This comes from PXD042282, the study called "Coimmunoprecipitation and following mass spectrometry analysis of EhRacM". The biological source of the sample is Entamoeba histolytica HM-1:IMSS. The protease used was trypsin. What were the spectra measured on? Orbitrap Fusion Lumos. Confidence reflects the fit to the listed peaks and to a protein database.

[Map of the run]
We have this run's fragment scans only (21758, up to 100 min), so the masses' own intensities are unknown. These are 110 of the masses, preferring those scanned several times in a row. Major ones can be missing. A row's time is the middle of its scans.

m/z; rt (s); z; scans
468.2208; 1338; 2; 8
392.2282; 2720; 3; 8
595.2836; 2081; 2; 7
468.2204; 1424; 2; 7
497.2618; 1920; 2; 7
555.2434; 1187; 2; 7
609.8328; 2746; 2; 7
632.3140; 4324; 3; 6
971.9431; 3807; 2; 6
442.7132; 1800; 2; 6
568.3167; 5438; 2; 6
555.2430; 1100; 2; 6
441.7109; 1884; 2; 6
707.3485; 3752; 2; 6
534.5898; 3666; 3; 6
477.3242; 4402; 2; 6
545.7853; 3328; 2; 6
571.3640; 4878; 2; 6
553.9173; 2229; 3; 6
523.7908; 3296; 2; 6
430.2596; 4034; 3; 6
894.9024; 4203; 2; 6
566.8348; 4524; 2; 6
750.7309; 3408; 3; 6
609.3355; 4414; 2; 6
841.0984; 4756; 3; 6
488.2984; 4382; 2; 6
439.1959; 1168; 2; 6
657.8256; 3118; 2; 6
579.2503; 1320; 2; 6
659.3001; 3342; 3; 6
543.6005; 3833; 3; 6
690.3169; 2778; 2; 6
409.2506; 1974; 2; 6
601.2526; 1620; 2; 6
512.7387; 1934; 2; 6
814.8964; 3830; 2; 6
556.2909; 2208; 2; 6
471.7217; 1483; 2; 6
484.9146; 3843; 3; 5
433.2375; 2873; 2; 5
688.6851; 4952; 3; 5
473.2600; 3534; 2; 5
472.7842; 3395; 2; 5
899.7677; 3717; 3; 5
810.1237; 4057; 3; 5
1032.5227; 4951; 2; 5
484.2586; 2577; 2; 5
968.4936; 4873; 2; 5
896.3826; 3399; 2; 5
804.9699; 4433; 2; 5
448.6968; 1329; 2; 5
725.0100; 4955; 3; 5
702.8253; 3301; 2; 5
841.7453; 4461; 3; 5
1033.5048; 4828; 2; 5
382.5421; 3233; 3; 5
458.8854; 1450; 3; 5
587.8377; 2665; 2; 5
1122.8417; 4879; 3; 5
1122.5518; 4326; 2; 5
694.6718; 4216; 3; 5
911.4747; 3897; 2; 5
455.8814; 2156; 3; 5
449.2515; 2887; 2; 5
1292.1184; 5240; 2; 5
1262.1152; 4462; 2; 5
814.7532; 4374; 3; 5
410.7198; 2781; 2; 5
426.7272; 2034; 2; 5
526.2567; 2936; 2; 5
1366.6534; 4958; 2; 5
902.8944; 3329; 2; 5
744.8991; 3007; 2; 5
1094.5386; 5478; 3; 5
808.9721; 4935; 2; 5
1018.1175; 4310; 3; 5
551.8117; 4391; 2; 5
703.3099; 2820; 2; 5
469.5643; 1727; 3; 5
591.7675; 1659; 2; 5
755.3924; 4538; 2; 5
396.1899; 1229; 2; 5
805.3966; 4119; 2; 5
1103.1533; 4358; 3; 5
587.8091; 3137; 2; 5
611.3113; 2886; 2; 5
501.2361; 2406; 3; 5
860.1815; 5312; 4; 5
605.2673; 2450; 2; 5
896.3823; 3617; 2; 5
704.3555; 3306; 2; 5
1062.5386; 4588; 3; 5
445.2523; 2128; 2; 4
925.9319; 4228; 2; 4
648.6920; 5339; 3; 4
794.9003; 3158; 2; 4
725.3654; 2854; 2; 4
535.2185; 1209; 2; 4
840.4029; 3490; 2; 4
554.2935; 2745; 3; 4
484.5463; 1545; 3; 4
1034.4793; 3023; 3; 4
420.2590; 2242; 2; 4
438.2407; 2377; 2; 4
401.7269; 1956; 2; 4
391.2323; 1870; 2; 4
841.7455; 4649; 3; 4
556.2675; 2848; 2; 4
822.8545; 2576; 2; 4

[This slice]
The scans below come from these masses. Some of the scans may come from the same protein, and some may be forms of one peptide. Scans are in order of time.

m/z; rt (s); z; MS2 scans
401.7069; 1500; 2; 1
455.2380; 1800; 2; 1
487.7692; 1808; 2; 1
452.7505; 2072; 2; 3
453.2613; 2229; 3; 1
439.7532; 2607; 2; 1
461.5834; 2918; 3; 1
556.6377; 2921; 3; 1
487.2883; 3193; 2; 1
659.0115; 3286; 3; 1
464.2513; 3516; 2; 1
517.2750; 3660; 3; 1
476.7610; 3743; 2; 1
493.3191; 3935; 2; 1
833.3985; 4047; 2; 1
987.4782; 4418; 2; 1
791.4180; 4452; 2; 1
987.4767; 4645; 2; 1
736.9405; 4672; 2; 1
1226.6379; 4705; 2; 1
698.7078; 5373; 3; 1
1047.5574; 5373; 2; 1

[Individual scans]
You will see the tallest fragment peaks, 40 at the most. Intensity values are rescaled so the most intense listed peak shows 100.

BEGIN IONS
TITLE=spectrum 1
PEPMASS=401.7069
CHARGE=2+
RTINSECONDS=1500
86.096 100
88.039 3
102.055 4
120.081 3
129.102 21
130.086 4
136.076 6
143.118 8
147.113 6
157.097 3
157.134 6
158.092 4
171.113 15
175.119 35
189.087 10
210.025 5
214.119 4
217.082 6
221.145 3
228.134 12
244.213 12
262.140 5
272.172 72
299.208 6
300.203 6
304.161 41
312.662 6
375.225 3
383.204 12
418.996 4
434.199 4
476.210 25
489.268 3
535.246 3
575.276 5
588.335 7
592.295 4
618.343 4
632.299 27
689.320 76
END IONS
Assigned peaks: {"86.10": "immonium L/I", "88.04": "immonium D", "102.06": "immonium E", "129.10": "int. GV-CO", "143.12": "a2", "157.10": "int. GV", "158.09": "y1-NH3", "171.11": "b2", "175.12": "y1", "214.12": "int. GGV", "228.13": "b3", "304.16": "y2", "476.21": "y4", "575.28": "y5", "632.30": "y6", "689.32": "y7"}
Putative peptide: LGGVGDER
Confidence in the match: 99%
Close rivals: none
From: Elongator complex protein 2 (EHI_111020, C4M5I3)

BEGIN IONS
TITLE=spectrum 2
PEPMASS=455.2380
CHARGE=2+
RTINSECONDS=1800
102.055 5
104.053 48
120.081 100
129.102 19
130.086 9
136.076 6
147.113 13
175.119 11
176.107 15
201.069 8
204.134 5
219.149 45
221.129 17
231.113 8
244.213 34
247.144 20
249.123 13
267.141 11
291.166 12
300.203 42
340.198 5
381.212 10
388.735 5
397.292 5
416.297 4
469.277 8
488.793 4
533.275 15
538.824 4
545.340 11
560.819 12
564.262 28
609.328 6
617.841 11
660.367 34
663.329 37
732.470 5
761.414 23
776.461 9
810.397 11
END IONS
Assigned peaks: {"120.08": "immonium F", "129.10": "y1-H2O", "130.09": "y1-NH3", "147.11": "y1", "204.13": "y2", "219.15": "a2", "247.14": "b2", "291.17": "y3", "564.26": "y6", "663.33": "y7", "810.40": "y8"}
Putative peptide: VFVGTDSGK
Confidence in the match: 99%
Close rivals: none
From: Elongator complex protein 2 (EHI_111020, C4M5I3)
Likely interfering peptide: FTDELKR [z=2] - y1 175.12, b2 249.12, y3 416.30, y4 545.34, y5 660.37, y6 761.41

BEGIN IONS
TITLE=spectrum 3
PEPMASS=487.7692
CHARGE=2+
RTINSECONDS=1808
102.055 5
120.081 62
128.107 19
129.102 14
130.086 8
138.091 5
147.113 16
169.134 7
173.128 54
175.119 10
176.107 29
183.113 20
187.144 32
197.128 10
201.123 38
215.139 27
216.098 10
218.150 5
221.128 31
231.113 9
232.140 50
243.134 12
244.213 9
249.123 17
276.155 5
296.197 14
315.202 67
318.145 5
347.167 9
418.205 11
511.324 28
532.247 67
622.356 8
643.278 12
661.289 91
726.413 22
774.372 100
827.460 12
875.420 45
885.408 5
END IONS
Assigned peaks: {"120.08": "immonium F", "129.10": "y1-H2O", "130.09": "y1-NH3", "147.11": "y1", "201.12": "y2-NH3", "218.15": "y2", "221.13": "a2", "231.11": "b2-H2O", "249.12": "b2", "315.20": "y3", "318.15": "b3-H2O", "511.32": "y5", "622.36": "y6-NH3", "726.41": "y7", "827.46": "y8"}
Putative peptide: FTSQPVPAK
Confidence in the match: 99%
Close rivals: none
From: Elongator complex protein 2 (EHI_111020, C4M5I3)
Likely interfering peptide: VTLENADGR [z=2] - y1 175.12, y2 232.14, y3 347.17, y4 418.21, y5 532.25, y6 661.29, y7 774.37, y8 875.42

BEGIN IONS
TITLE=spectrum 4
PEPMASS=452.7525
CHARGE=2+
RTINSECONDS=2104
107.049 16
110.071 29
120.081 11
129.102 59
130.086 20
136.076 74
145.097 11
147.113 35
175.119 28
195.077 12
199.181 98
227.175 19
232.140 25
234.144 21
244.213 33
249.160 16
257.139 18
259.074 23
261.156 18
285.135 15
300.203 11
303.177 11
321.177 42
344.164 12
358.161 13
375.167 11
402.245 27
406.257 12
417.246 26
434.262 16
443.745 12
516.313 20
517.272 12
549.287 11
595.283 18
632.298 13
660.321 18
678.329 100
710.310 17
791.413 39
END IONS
Assigned peaks: {"129.10": "y1-H2O", "130.09": "y1-NH3", "147.11": "y1", "199.18": "a2", "227.18": "b2", "234.14": "y2", "321.18": "y3", "358.16": "int. IED", "434.26": "y4", "443.75": "prec-H2O^2+", "549.29": "y5", "660.32": "y6-H2O", "678.33": "y6", "791.41": "y7"}
Putative peptide: IIEDISSK
Confidence in the match: 99%
Close rivals: none
From: Elongator complex protein 2 (EHI_111020, C4M5I3)

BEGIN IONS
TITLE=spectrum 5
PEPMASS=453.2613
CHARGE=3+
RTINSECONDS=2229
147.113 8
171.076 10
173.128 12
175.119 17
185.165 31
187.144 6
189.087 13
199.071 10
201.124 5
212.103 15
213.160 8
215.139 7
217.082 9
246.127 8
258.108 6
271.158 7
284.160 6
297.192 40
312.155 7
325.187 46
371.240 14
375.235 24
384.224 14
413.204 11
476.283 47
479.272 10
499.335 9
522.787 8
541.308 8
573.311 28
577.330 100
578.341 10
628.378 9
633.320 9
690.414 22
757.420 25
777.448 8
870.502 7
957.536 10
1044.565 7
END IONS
Assigned peaks: {"175.12": "y1", "185.17": "a2", "213.16": "b2", "371.24": "y3", "479.27": "y8^2+", "499.34": "y4", "522.79": "y9^2+", "573.31": "y10^2+", "628.38": "y5", "757.42": "y6", "870.50": "y7", "957.54": "y8", "1044.57": "y9"}
Putative peptide: VLTSSIEEKPVR
Confidence in the match: 99%
Close rivals: none
From: Elongator complex protein 2 (EHI_111020, C4M5I3)
Likely interfering peptide: ESITTSIR [z=2] - b2 217.08, y3 375.24, y4 476.28, y5 577.33, y6 690.41, y7 777.45

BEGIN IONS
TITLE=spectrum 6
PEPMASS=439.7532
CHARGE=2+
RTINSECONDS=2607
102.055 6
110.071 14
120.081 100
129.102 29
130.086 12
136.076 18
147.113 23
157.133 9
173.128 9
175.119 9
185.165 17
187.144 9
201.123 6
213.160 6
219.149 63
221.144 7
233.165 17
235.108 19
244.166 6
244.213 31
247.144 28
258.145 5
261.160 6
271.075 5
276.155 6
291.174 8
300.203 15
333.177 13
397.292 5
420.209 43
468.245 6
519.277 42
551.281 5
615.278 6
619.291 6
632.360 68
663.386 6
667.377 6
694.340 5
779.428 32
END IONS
Assigned peaks: {"102.06": "immonium E", "120.08": "immonium F", "129.10": "y1-H2O", "130.09": "y1-NH3", "147.11": "y1", "185.17": "int. IV-CO", "213.16": "int. IV", "219.15": "a2", "233.17": "int. FI-CO", "247.14": "b2", "258.15": "y2-H2O", "261.16": "int. FI", "276.16": "y2", "333.18": "y3", "420.21": "y4", "519.28": "y5", "632.36": "y6", "779.43": "y7"}
Putative peptide: VFIVSGEK
Confidence in the match: 99%
Close rivals: none
From: Elongator complex protein 2 (EHI_111020, C4M5I3)

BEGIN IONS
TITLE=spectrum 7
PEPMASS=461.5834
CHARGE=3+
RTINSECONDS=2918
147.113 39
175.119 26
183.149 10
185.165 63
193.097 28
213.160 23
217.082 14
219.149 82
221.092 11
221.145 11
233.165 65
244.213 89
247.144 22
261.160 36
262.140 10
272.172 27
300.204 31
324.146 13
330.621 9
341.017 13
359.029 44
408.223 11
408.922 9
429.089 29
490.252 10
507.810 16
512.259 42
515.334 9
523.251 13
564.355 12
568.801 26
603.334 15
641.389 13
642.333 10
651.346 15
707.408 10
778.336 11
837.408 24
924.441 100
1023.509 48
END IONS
Against scan 6, the neutral mass is about 504.24 Da heavier. The peaks in common include that scan's b2 and y1. Moved by the same mass: that scan's y3 to 837.41 (y7 here), y4 to 924.44 (y8 here), y5 to 1023.51 (y9 here).
Assigned peaks: {"147.11": "y1", "219.15": "a2", "247.14": "b2", "408.22": "y3", "512.26": "y9^2+", "523.25": "y4", "568.80": "y10^2+", "642.33": "y11^2+", "651.35": "y5", "837.41": "y7", "924.44": "y8", "1023.51": "y9"}
Putative peptide: VFIVSGEKDNFK
Confidence in the match: 99%
Close rivals: none
From: Elongator complex protein 2 (EHI_111020, C4M5I3)

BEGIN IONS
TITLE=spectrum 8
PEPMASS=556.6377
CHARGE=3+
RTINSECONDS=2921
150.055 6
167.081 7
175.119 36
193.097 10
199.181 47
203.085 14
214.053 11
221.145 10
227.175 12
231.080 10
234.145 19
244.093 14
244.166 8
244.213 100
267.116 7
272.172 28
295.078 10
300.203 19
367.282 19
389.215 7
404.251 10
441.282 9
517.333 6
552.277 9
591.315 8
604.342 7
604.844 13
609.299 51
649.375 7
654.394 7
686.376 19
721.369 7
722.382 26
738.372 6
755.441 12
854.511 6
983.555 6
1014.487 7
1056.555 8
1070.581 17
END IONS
Assigned peaks: {"199.18": "a2", "227.18": "b2", "234.15": "y2", "404.25": "y4", "517.33": "y5", "591.32": "y11-NH3^2+", "654.39": "y6", "721.37": "y13^2+", "755.44": "y7", "854.51": "y8", "983.56": "y9", "1070.58": "y10"}
Putative peptide: LLDQQSEVTHIAVSK
Confidence in the match: 99%
Close rivals: none
From: Elongator complex protein 2 (EHI_111020, C4M5I3)

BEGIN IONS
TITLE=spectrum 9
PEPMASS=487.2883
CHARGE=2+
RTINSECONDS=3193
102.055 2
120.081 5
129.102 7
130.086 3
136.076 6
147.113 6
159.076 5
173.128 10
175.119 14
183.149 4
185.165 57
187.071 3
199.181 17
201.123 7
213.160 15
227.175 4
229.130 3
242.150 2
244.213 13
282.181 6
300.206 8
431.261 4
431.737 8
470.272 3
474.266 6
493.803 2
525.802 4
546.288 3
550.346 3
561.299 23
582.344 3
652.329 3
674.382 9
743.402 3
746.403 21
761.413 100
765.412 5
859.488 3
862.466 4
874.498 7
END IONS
Assigned peaks: {"102.06": "immonium E", "173.13": "int. IS-CO", "175.12": "y1", "185.17": "a2", "201.12": "int. IS", "213.16": "b2", "282.18": "b3-H2O", "474.27": "y4", "561.30": "y5", "674.38": "y6", "743.40": "y7-H2O", "761.41": "y7", "874.50": "y8"}
Putative peptide: VISISGIER
Confidence in the match: 99%
Close rivals: none
From: Elongator complex protein 2 (EHI_111020, C4M5I3)

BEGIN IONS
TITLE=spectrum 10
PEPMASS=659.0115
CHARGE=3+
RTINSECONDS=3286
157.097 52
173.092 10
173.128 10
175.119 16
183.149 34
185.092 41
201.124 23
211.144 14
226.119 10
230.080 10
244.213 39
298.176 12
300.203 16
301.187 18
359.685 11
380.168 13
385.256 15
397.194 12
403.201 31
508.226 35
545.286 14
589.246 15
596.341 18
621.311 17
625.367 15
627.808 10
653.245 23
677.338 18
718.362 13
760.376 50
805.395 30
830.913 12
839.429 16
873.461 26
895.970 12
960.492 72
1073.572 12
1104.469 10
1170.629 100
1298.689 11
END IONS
Assigned peaks: {"157.10": "a2", "173.13": "int. LS-CO", "175.12": "y1", "183.15": "int. PI-CO", "185.09": "b2", "201.12": "int. LS", "211.14": "int. PI", "226.12": "int. QP", "298.18": "b3", "380.17": "int. NHQ", "385.26": "y3", "403.20": "b8^2+", "545.29": "y4", "677.34": "b7", "760.38": "y6", "805.40": "b8", "830.91": "y15-NH3^2+", "839.43": "y15^2+", "873.46": "y7", "895.97": "y16^2+", "960.49": "y8", "1073.57": "y9", "1170.63": "y10", "1298.69": "y11"}
Putative peptide: SPIGANHQPLSLTNC[Carbamidomethyl]PLR
Confidence in the match: 99%
Close rivals: none
From: Elongator complex protein 2 (EHI_111020, C4M5I3)

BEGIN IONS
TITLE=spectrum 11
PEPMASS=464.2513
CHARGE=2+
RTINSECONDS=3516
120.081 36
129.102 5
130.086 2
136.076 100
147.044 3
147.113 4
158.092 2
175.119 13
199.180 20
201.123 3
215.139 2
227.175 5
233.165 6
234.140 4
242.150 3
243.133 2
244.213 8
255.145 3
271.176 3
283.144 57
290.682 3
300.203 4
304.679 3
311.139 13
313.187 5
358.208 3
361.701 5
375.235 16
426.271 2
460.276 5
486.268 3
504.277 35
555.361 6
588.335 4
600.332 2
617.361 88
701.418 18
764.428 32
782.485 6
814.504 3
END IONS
Assigned peaks: {"120.08": "immonium F", "136.08": "immonium Y", "158.09": "y1-NH3", "175.12": "y1", "201.12": "int. SL", "215.14": "int. IE-CO", "243.13": "int. IE", "271.18": "y2-NH3", "283.14": "a2", "311.14": "b2", "358.21": "y3-NH3", "375.24": "y3", "486.27": "y4-H2O", "504.28": "y4", "600.33": "y5-NH3", "617.36": "y5", "764.43": "y6"}
Putative peptide: YFIESLR
Confidence in the match: 99%
Close rivals: none
From: Elongator complex protein 2 (EHI_111020, C4M5I3)
Likely interfering peptide: LIIQALEK [z=2] - y1 147.11, b2 227.18, y4 460.28, y5 588.34, y6 701.42, y7 814.50

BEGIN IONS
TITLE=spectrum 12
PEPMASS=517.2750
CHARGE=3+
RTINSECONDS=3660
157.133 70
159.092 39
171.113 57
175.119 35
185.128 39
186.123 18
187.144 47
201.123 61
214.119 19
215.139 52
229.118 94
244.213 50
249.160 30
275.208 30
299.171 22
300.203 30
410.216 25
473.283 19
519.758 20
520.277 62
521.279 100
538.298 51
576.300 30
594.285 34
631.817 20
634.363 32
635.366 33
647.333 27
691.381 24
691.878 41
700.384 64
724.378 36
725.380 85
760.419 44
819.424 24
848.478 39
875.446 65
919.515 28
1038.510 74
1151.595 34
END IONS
Assigned peaks: {"171.11": "b2", "275.21": "y2", "519.76": "y8^2+", "576.30": "y9^2+", "631.82": "y10-H2O^2+", "647.33": "y5", "760.42": "y6", "875.45": "y7", "1038.51": "y8", "1151.60": "y9"}
Putative peptide: GIVELYDLEQDKK
Confidence in the match: 99%
Close rivals: none
From: Elongator complex protein 2 (EHI_111020, C4M5I3)

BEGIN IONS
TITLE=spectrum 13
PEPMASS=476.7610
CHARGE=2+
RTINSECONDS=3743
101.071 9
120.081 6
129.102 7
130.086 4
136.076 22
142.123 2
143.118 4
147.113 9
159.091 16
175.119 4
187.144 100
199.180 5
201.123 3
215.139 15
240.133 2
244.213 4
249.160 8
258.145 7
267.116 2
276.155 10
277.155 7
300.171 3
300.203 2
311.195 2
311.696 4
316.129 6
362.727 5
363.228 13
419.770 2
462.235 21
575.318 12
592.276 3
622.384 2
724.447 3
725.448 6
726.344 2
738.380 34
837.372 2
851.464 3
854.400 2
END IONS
Assigned peaks: {"129.10": "y1-H2O", "130.09": "y1-NH3", "136.08": "immonium Y", "147.11": "y1", "159.09": "immonium W", "187.14": "a2", "215.14": "b2", "249.16": "int. LY-CO", "258.15": "y2-H2O", "276.16": "y2", "277.16": "int. LY", "300.17": "int. LW", "316.13": "int. WE", "462.24": "y3", "575.32": "y4", "592.28": "int. YLWE", "738.38": "y5", "851.46": "y6"}
Putative peptide: TLYLWEK
Confidence in the match: 99%
Close rivals: none
From: Elongator complex protein 2 (EHI_111020, C4M5I3)

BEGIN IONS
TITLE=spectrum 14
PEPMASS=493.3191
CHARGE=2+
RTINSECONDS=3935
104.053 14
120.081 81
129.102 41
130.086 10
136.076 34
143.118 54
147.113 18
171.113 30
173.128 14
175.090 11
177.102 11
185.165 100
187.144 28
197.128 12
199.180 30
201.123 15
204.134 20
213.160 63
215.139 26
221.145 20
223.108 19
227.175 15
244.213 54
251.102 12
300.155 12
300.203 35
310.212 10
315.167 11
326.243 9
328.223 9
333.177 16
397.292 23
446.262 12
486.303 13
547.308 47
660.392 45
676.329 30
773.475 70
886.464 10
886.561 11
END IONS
Assigned peaks: {"129.10": "y1-H2O", "130.09": "y1-NH3", "147.11": "y1", "185.17": "a2", "204.13": "y2", "213.16": "b2", "300.16": "int. LEG", "310.21": "int. LIT-H2O", "315.17": "y3-H2O", "326.24": "b3", "328.22": "int. LIT", "333.18": "y3", "446.26": "y4", "547.31": "y5", "660.39": "y6", "773.48": "y7", "886.56": "y8"}
Putative peptide: VLLITLEGK
Confidence in the match: 99%
Close rivals: none
From: Elongator complex protein 2 (EHI_111020, C4M5I3)

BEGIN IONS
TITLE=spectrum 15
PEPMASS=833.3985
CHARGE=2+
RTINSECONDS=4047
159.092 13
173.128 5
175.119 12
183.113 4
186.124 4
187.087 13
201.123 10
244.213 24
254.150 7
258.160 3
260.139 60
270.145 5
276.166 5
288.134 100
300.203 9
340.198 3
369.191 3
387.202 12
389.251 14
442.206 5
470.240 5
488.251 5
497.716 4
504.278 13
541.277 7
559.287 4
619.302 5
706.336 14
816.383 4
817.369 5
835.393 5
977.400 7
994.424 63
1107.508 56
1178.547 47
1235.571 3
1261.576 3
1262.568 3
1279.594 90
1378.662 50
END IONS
Assigned peaks: {"159.09": "immonium W", "173.13": "int. VT-CO", "175.12": "y1", "183.11": "int. VT-H2O", "201.12": "int. VT", "260.14": "a2", "276.17": "y2", "288.13": "b2", "369.19": "b3-H2O", "387.20": "b3", "389.25": "y3", "470.24": "b4-H2O", "488.25": "b4", "497.72": "y8^2+", "504.28": "y4", "541.28": "b5-H2O", "559.29": "b5", "619.30": "y5", "706.34": "y6", "816.38": "y7-H2O", "817.37": "y7-NH3", "977.40": "y8-NH3", "994.42": "y8", "1107.51": "y9", "1178.55": "y10", "1261.58": "y11-H2O", "1262.57": "y11-NH3", "1279.59": "y11", "1378.66": "y12"}
Putative peptide: TWVTALC[Carbamidomethyl]QSDDLTR
Confidence in the match: 99%
Close rivals: none
From: Elongator complex protein 2 (EHI_111020, C4M5I3)

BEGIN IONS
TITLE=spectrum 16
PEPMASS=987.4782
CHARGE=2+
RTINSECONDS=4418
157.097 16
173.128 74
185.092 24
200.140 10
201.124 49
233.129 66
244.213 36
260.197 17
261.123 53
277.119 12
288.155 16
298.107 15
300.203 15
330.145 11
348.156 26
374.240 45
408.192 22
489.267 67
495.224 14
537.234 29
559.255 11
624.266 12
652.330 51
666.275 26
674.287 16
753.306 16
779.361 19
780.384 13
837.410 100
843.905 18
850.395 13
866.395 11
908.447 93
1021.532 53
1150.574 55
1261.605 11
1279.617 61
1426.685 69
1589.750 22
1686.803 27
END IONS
Assigned peaks: {"173.13": "a2", "201.12": "b2", "288.16": "b3", "843.91": "y13^2+", "1686.80": "y13"}
Putative peptide: LSSGKC[Carbamidomethyl]YHMYPRTFAR
Confidence in the match: 35%
Close rivals: none
From: Helicase, putative (EHI_090040, C4MA27), if the peptide is right

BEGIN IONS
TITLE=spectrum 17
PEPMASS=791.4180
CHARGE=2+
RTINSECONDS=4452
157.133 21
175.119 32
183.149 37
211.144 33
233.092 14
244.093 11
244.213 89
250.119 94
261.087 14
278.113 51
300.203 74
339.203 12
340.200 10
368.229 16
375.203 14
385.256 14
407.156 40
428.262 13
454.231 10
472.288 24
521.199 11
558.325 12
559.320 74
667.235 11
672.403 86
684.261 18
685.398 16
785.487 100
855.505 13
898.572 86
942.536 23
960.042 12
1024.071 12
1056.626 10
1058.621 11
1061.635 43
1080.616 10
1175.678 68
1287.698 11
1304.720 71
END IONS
Assigned peaks: {"175.12": "y1", "183.15": "int. PL-CO", "211.14": "int. PL", "244.09": "int. EN", "250.12": "a2", "261.09": "b2-NH3", "278.11": "b2", "368.23": "y3-NH3", "385.26": "y3", "407.16": "b3", "472.29": "y4", "521.20": "b4", "559.32": "y5", "667.24": "b5-NH3", "672.40": "y6", "684.26": "b5", "785.49": "y7", "898.57": "y8", "1061.64": "y9", "1175.68": "y10", "1287.70": "y11-NH3", "1304.72": "y11"}
Putative peptide: NYENYLLISSPLR
Confidence in the match: 99%
Close rivals: none
From: Elongator complex protein 2 (EHI_111020, C4M5I3)

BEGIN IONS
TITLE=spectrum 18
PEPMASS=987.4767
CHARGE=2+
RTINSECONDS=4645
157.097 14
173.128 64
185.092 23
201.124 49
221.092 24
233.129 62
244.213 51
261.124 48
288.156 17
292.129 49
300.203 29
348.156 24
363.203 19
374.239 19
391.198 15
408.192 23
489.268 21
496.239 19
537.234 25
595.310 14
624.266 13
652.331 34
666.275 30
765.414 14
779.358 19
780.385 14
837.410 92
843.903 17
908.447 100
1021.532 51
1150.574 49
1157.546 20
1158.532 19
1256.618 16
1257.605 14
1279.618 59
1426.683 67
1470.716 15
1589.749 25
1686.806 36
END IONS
Assigned peaks: {"173.13": "a2", "201.12": "b2", "288.16": "b3", "843.90": "y13^2+", "1686.81": "y13"}
Putative peptide: LSSGKC[Carbamidomethyl]YHMYPRTFAR
Confidence in the match: 25%
Close rivals: none
From: Helicase, putative (EHI_090040, C4MA27), if the peptide is right

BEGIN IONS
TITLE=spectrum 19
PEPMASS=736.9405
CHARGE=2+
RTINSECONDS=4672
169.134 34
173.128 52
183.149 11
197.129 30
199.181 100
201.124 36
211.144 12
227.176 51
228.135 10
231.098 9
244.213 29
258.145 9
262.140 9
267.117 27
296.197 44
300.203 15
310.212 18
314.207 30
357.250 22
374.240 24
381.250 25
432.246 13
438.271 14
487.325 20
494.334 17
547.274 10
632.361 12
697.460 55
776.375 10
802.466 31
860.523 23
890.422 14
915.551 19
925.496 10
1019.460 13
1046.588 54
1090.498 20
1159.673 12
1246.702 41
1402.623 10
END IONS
Assigned peaks: {"173.13": "int. IS-CO", "183.15": "int. PI-CO", "199.18": "a2", "201.12": "int. IS", "211.14": "int. PI", "227.18": "b2", "228.14": "int. IN", "258.15": "int. SIG", "296.20": "b3-H2O", "314.21": "b3", "374.24": "y3", "438.27": "int. PIIN", "487.33": "y4", "697.46": "y6", "860.52": "y7", "1046.59": "y9", "1159.67": "y10", "1246.70": "y11"}
Putative peptide: IISIGEYPIINIK
Confidence in the match: 99%
Close rivals: none
From: Elongator complex protein 2 (EHI_111020, C4M5I3)

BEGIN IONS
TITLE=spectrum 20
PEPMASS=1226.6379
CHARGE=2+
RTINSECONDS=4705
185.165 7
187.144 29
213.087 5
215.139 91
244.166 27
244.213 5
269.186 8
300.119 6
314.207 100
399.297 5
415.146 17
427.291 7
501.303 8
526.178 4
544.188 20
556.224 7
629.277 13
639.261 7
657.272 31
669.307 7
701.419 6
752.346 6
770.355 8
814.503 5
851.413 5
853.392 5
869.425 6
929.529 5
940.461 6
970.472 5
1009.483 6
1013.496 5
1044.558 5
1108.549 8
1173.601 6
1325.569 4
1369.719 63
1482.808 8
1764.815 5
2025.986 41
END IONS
Assigned peaks: {"187.14": "a2", "213.09": "int. PD", "215.14": "b2", "244.17": "y2", "300.12": "int. PDS", "314.21": "b3", "399.30": "a4", "415.15": "int. PDSD", "427.29": "b4", "501.30": "y5", "544.19": "int. PDSDE", "556.22": "int. PVEDD", "657.27": "int. PDSDEL", "669.31": "int. PVEDDI", "701.42": "y7", "814.50": "y8", "929.53": "y9", "970.47": "b9", "1013.50": "y19^2+", "1044.56": "y10", "1173.60": "y11", "1369.72": "y13", "1482.81": "y14", "2025.99": "y19"}
Putative peptide: TLVIPDSDELPVEDDITVASVPK
Confidence in the match: 99%
Close rivals: none
From: Elongator complex protein 2 (EHI_111020, C4M5I3)

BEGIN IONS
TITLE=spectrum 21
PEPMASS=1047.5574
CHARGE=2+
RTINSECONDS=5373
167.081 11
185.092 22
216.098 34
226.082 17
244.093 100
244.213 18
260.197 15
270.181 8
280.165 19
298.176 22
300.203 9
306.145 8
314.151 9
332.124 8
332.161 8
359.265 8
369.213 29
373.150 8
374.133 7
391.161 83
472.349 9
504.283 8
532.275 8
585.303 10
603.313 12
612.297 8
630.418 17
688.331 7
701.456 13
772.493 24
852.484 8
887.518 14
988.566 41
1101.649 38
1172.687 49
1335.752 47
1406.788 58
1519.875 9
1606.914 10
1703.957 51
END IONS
Assigned peaks: {"167.08": "int. PS-H2O", "185.09": "int. PS", "216.10": "a2", "226.08": "b2-H2O", "244.09": "b2", "260.20": "y2", "280.17": "int. PSI-H2O", "298.18": "int. PSI", "306.15": "int. AYA", "314.15": "int. FPS-H2O", "332.16": "int. FPS", "359.27": "y3", "369.21": "int. PSIA", "373.15": "b3-H2O", "374.13": "b3-NH3", "391.16": "b3", "472.35": "y4", "532.28": "int. PSIAY", "603.31": "int. PSIAYA", "630.42": "y6", "688.33": "b6", "701.46": "y7", "772.49": "y8", "852.48": "y17^2+", "887.52": "y9", "988.57": "y10", "1101.65": "y11", "1172.69": "y12", "1335.75": "y13", "1406.79": "y14", "1519.88": "y15", "1606.91": "y16", "1703.96": "y17"}
Putative peptide: NEFPSIAYALTDAAGTLVIK
Confidence in the match: 99%
Close rivals: none
From: Elongator complex protein 2 (EHI_111020, C4M5I3)

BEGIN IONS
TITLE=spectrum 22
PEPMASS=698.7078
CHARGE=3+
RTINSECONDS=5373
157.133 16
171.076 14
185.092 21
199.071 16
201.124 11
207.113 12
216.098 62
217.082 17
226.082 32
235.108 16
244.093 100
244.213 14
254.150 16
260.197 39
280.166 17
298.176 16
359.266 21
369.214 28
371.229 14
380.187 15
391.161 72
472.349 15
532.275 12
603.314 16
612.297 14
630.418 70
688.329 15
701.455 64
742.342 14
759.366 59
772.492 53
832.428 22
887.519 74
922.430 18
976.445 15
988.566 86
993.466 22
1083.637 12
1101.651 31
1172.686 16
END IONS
The same neutral mass as scan 21, in a different charge state and at about the same time. Shared peaks include scan 21's y4, y6, y7, y8, y9, y10, y11 and y12.
Assigned peaks: {"185.09": "int. PS", "199.07": "int. TD-H2O", "201.12": "int. SI", "207.11": "int. AY-CO", "216.10": "a2", "217.08": "int. TD", "226.08": "b2-H2O", "235.11": "int. AY", "244.09": "b2", "260.20": "y2", "280.17": "int. PSI-H2O", "298.18": "int. PSI", "359.27": "y3", "369.21": "int. PSIA", "371.23": "int. GTLV", "391.16": "b3", "472.35": "y4", "532.28": "int. PSIAY", "603.31": "int. PSIAYA", "630.42": "y6", "688.33": "b6", "701.46": "y7", "742.34": "b7-NH3", "759.37": "b7", "772.49": "y8", "887.52": "y9", "922.43": "b8", "976.45": "b9-NH3", "988.57": "y10", "993.47": "b9", "1083.64": "y11-H2O", "1101.65": "y11", "1172.69": "y12"}
Putative peptide: NEFPSIAYALTDAAGTLVIK
Confidence in the match: 99%
Close rivals: none
From: Elongator complex protein 2 (EHI_111020, C4M5I3)

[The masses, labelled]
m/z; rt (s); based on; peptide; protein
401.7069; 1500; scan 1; LGGVGDER; Elongator complex protein 2 (C4M5I3)
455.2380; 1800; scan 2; VFVGTDSGK; Elongator complex protein 2 (C4M5I3)
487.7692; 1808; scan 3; FTSQPVPAK; Elongator complex protein 2 (C4M5I3)
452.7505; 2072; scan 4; IIEDISSK; Elongator complex protein 2 (C4M5I3)
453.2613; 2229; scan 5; VLTSSIEEKPVR; Elongator complex protein 2 (C4M5I3)
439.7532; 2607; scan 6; VFIVSGEK; Elongator complex protein 2 (C4M5I3)
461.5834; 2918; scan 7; VFIVSGEKDNFK; Elongator complex protein 2 (C4M5I3)
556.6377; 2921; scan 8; LLDQQSEVTHIAVSK; Elongator complex protein 2 (C4M5I3)
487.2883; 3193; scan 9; VISISGIER; Elongator complex protein 2 (C4M5I3)
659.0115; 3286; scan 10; SPIGANHQPLSLTNC[Carbamidomethyl]PLR; Elongator complex protein 2 (C4M5I3)
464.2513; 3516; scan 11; YFIESLR; Elongator complex protein 2 (C4M5I3)
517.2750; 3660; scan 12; GIVELYDLEQDKK; Elongator complex protein 2 (C4M5I3)
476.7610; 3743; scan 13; TLYLWEK; Elongator complex protein 2 (C4M5I3)
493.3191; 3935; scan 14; VLLITLEGK; Elongator complex protein 2 (C4M5I3)
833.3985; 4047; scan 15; TWVTALC[Carbamidomethyl]QSDDLTR; Elongator complex protein 2 (C4M5I3)
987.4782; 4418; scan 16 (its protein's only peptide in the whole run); LSSGKC[Carbamidomethyl]YHMYPRTFAR (only a guess); Helicase, putative (C4MA27), if the peptide is right (rests on one peptide)
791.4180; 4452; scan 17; NYENYLLISSPLR; Elongator complex protein 2 (C4M5I3)
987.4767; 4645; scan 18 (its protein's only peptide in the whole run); LSSGKC[Carbamidomethyl]YHMYPRTFAR (only a guess); Helicase, putative (C4MA27), if the peptide is right (rests on one peptide)
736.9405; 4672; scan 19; IISIGEYPIINIK; Elongator complex protein 2 (C4M5I3)
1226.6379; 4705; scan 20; TLVIPDSDELPVEDDITVASVPK; Elongator complex protein 2 (C4M5I3)
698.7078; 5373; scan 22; NEFPSIAYALTDAAGTLVIK; Elongator complex protein 2 (C4M5I3)
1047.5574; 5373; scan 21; NEFPSIAYALTDAAGTLVIK; Elongator complex protein 2 (C4M5I3)

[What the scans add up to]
- Scans 1, 2, 3, 4, 5, 6, 7, 8, 9, 10, 11, 12, 13, 14, 15, 17, 19, 20, 21 and 22: 19 peptides of Elongator complex protein 2 (EHI_111020, C4M5I3). These scans cover residues 70-82, 85-127, 141-160, 173-195, 252-259, 374-385, 392-398, 416-433, 456-478, 501-515, 532-547, 586-597 and 694-702 of its 722 residues.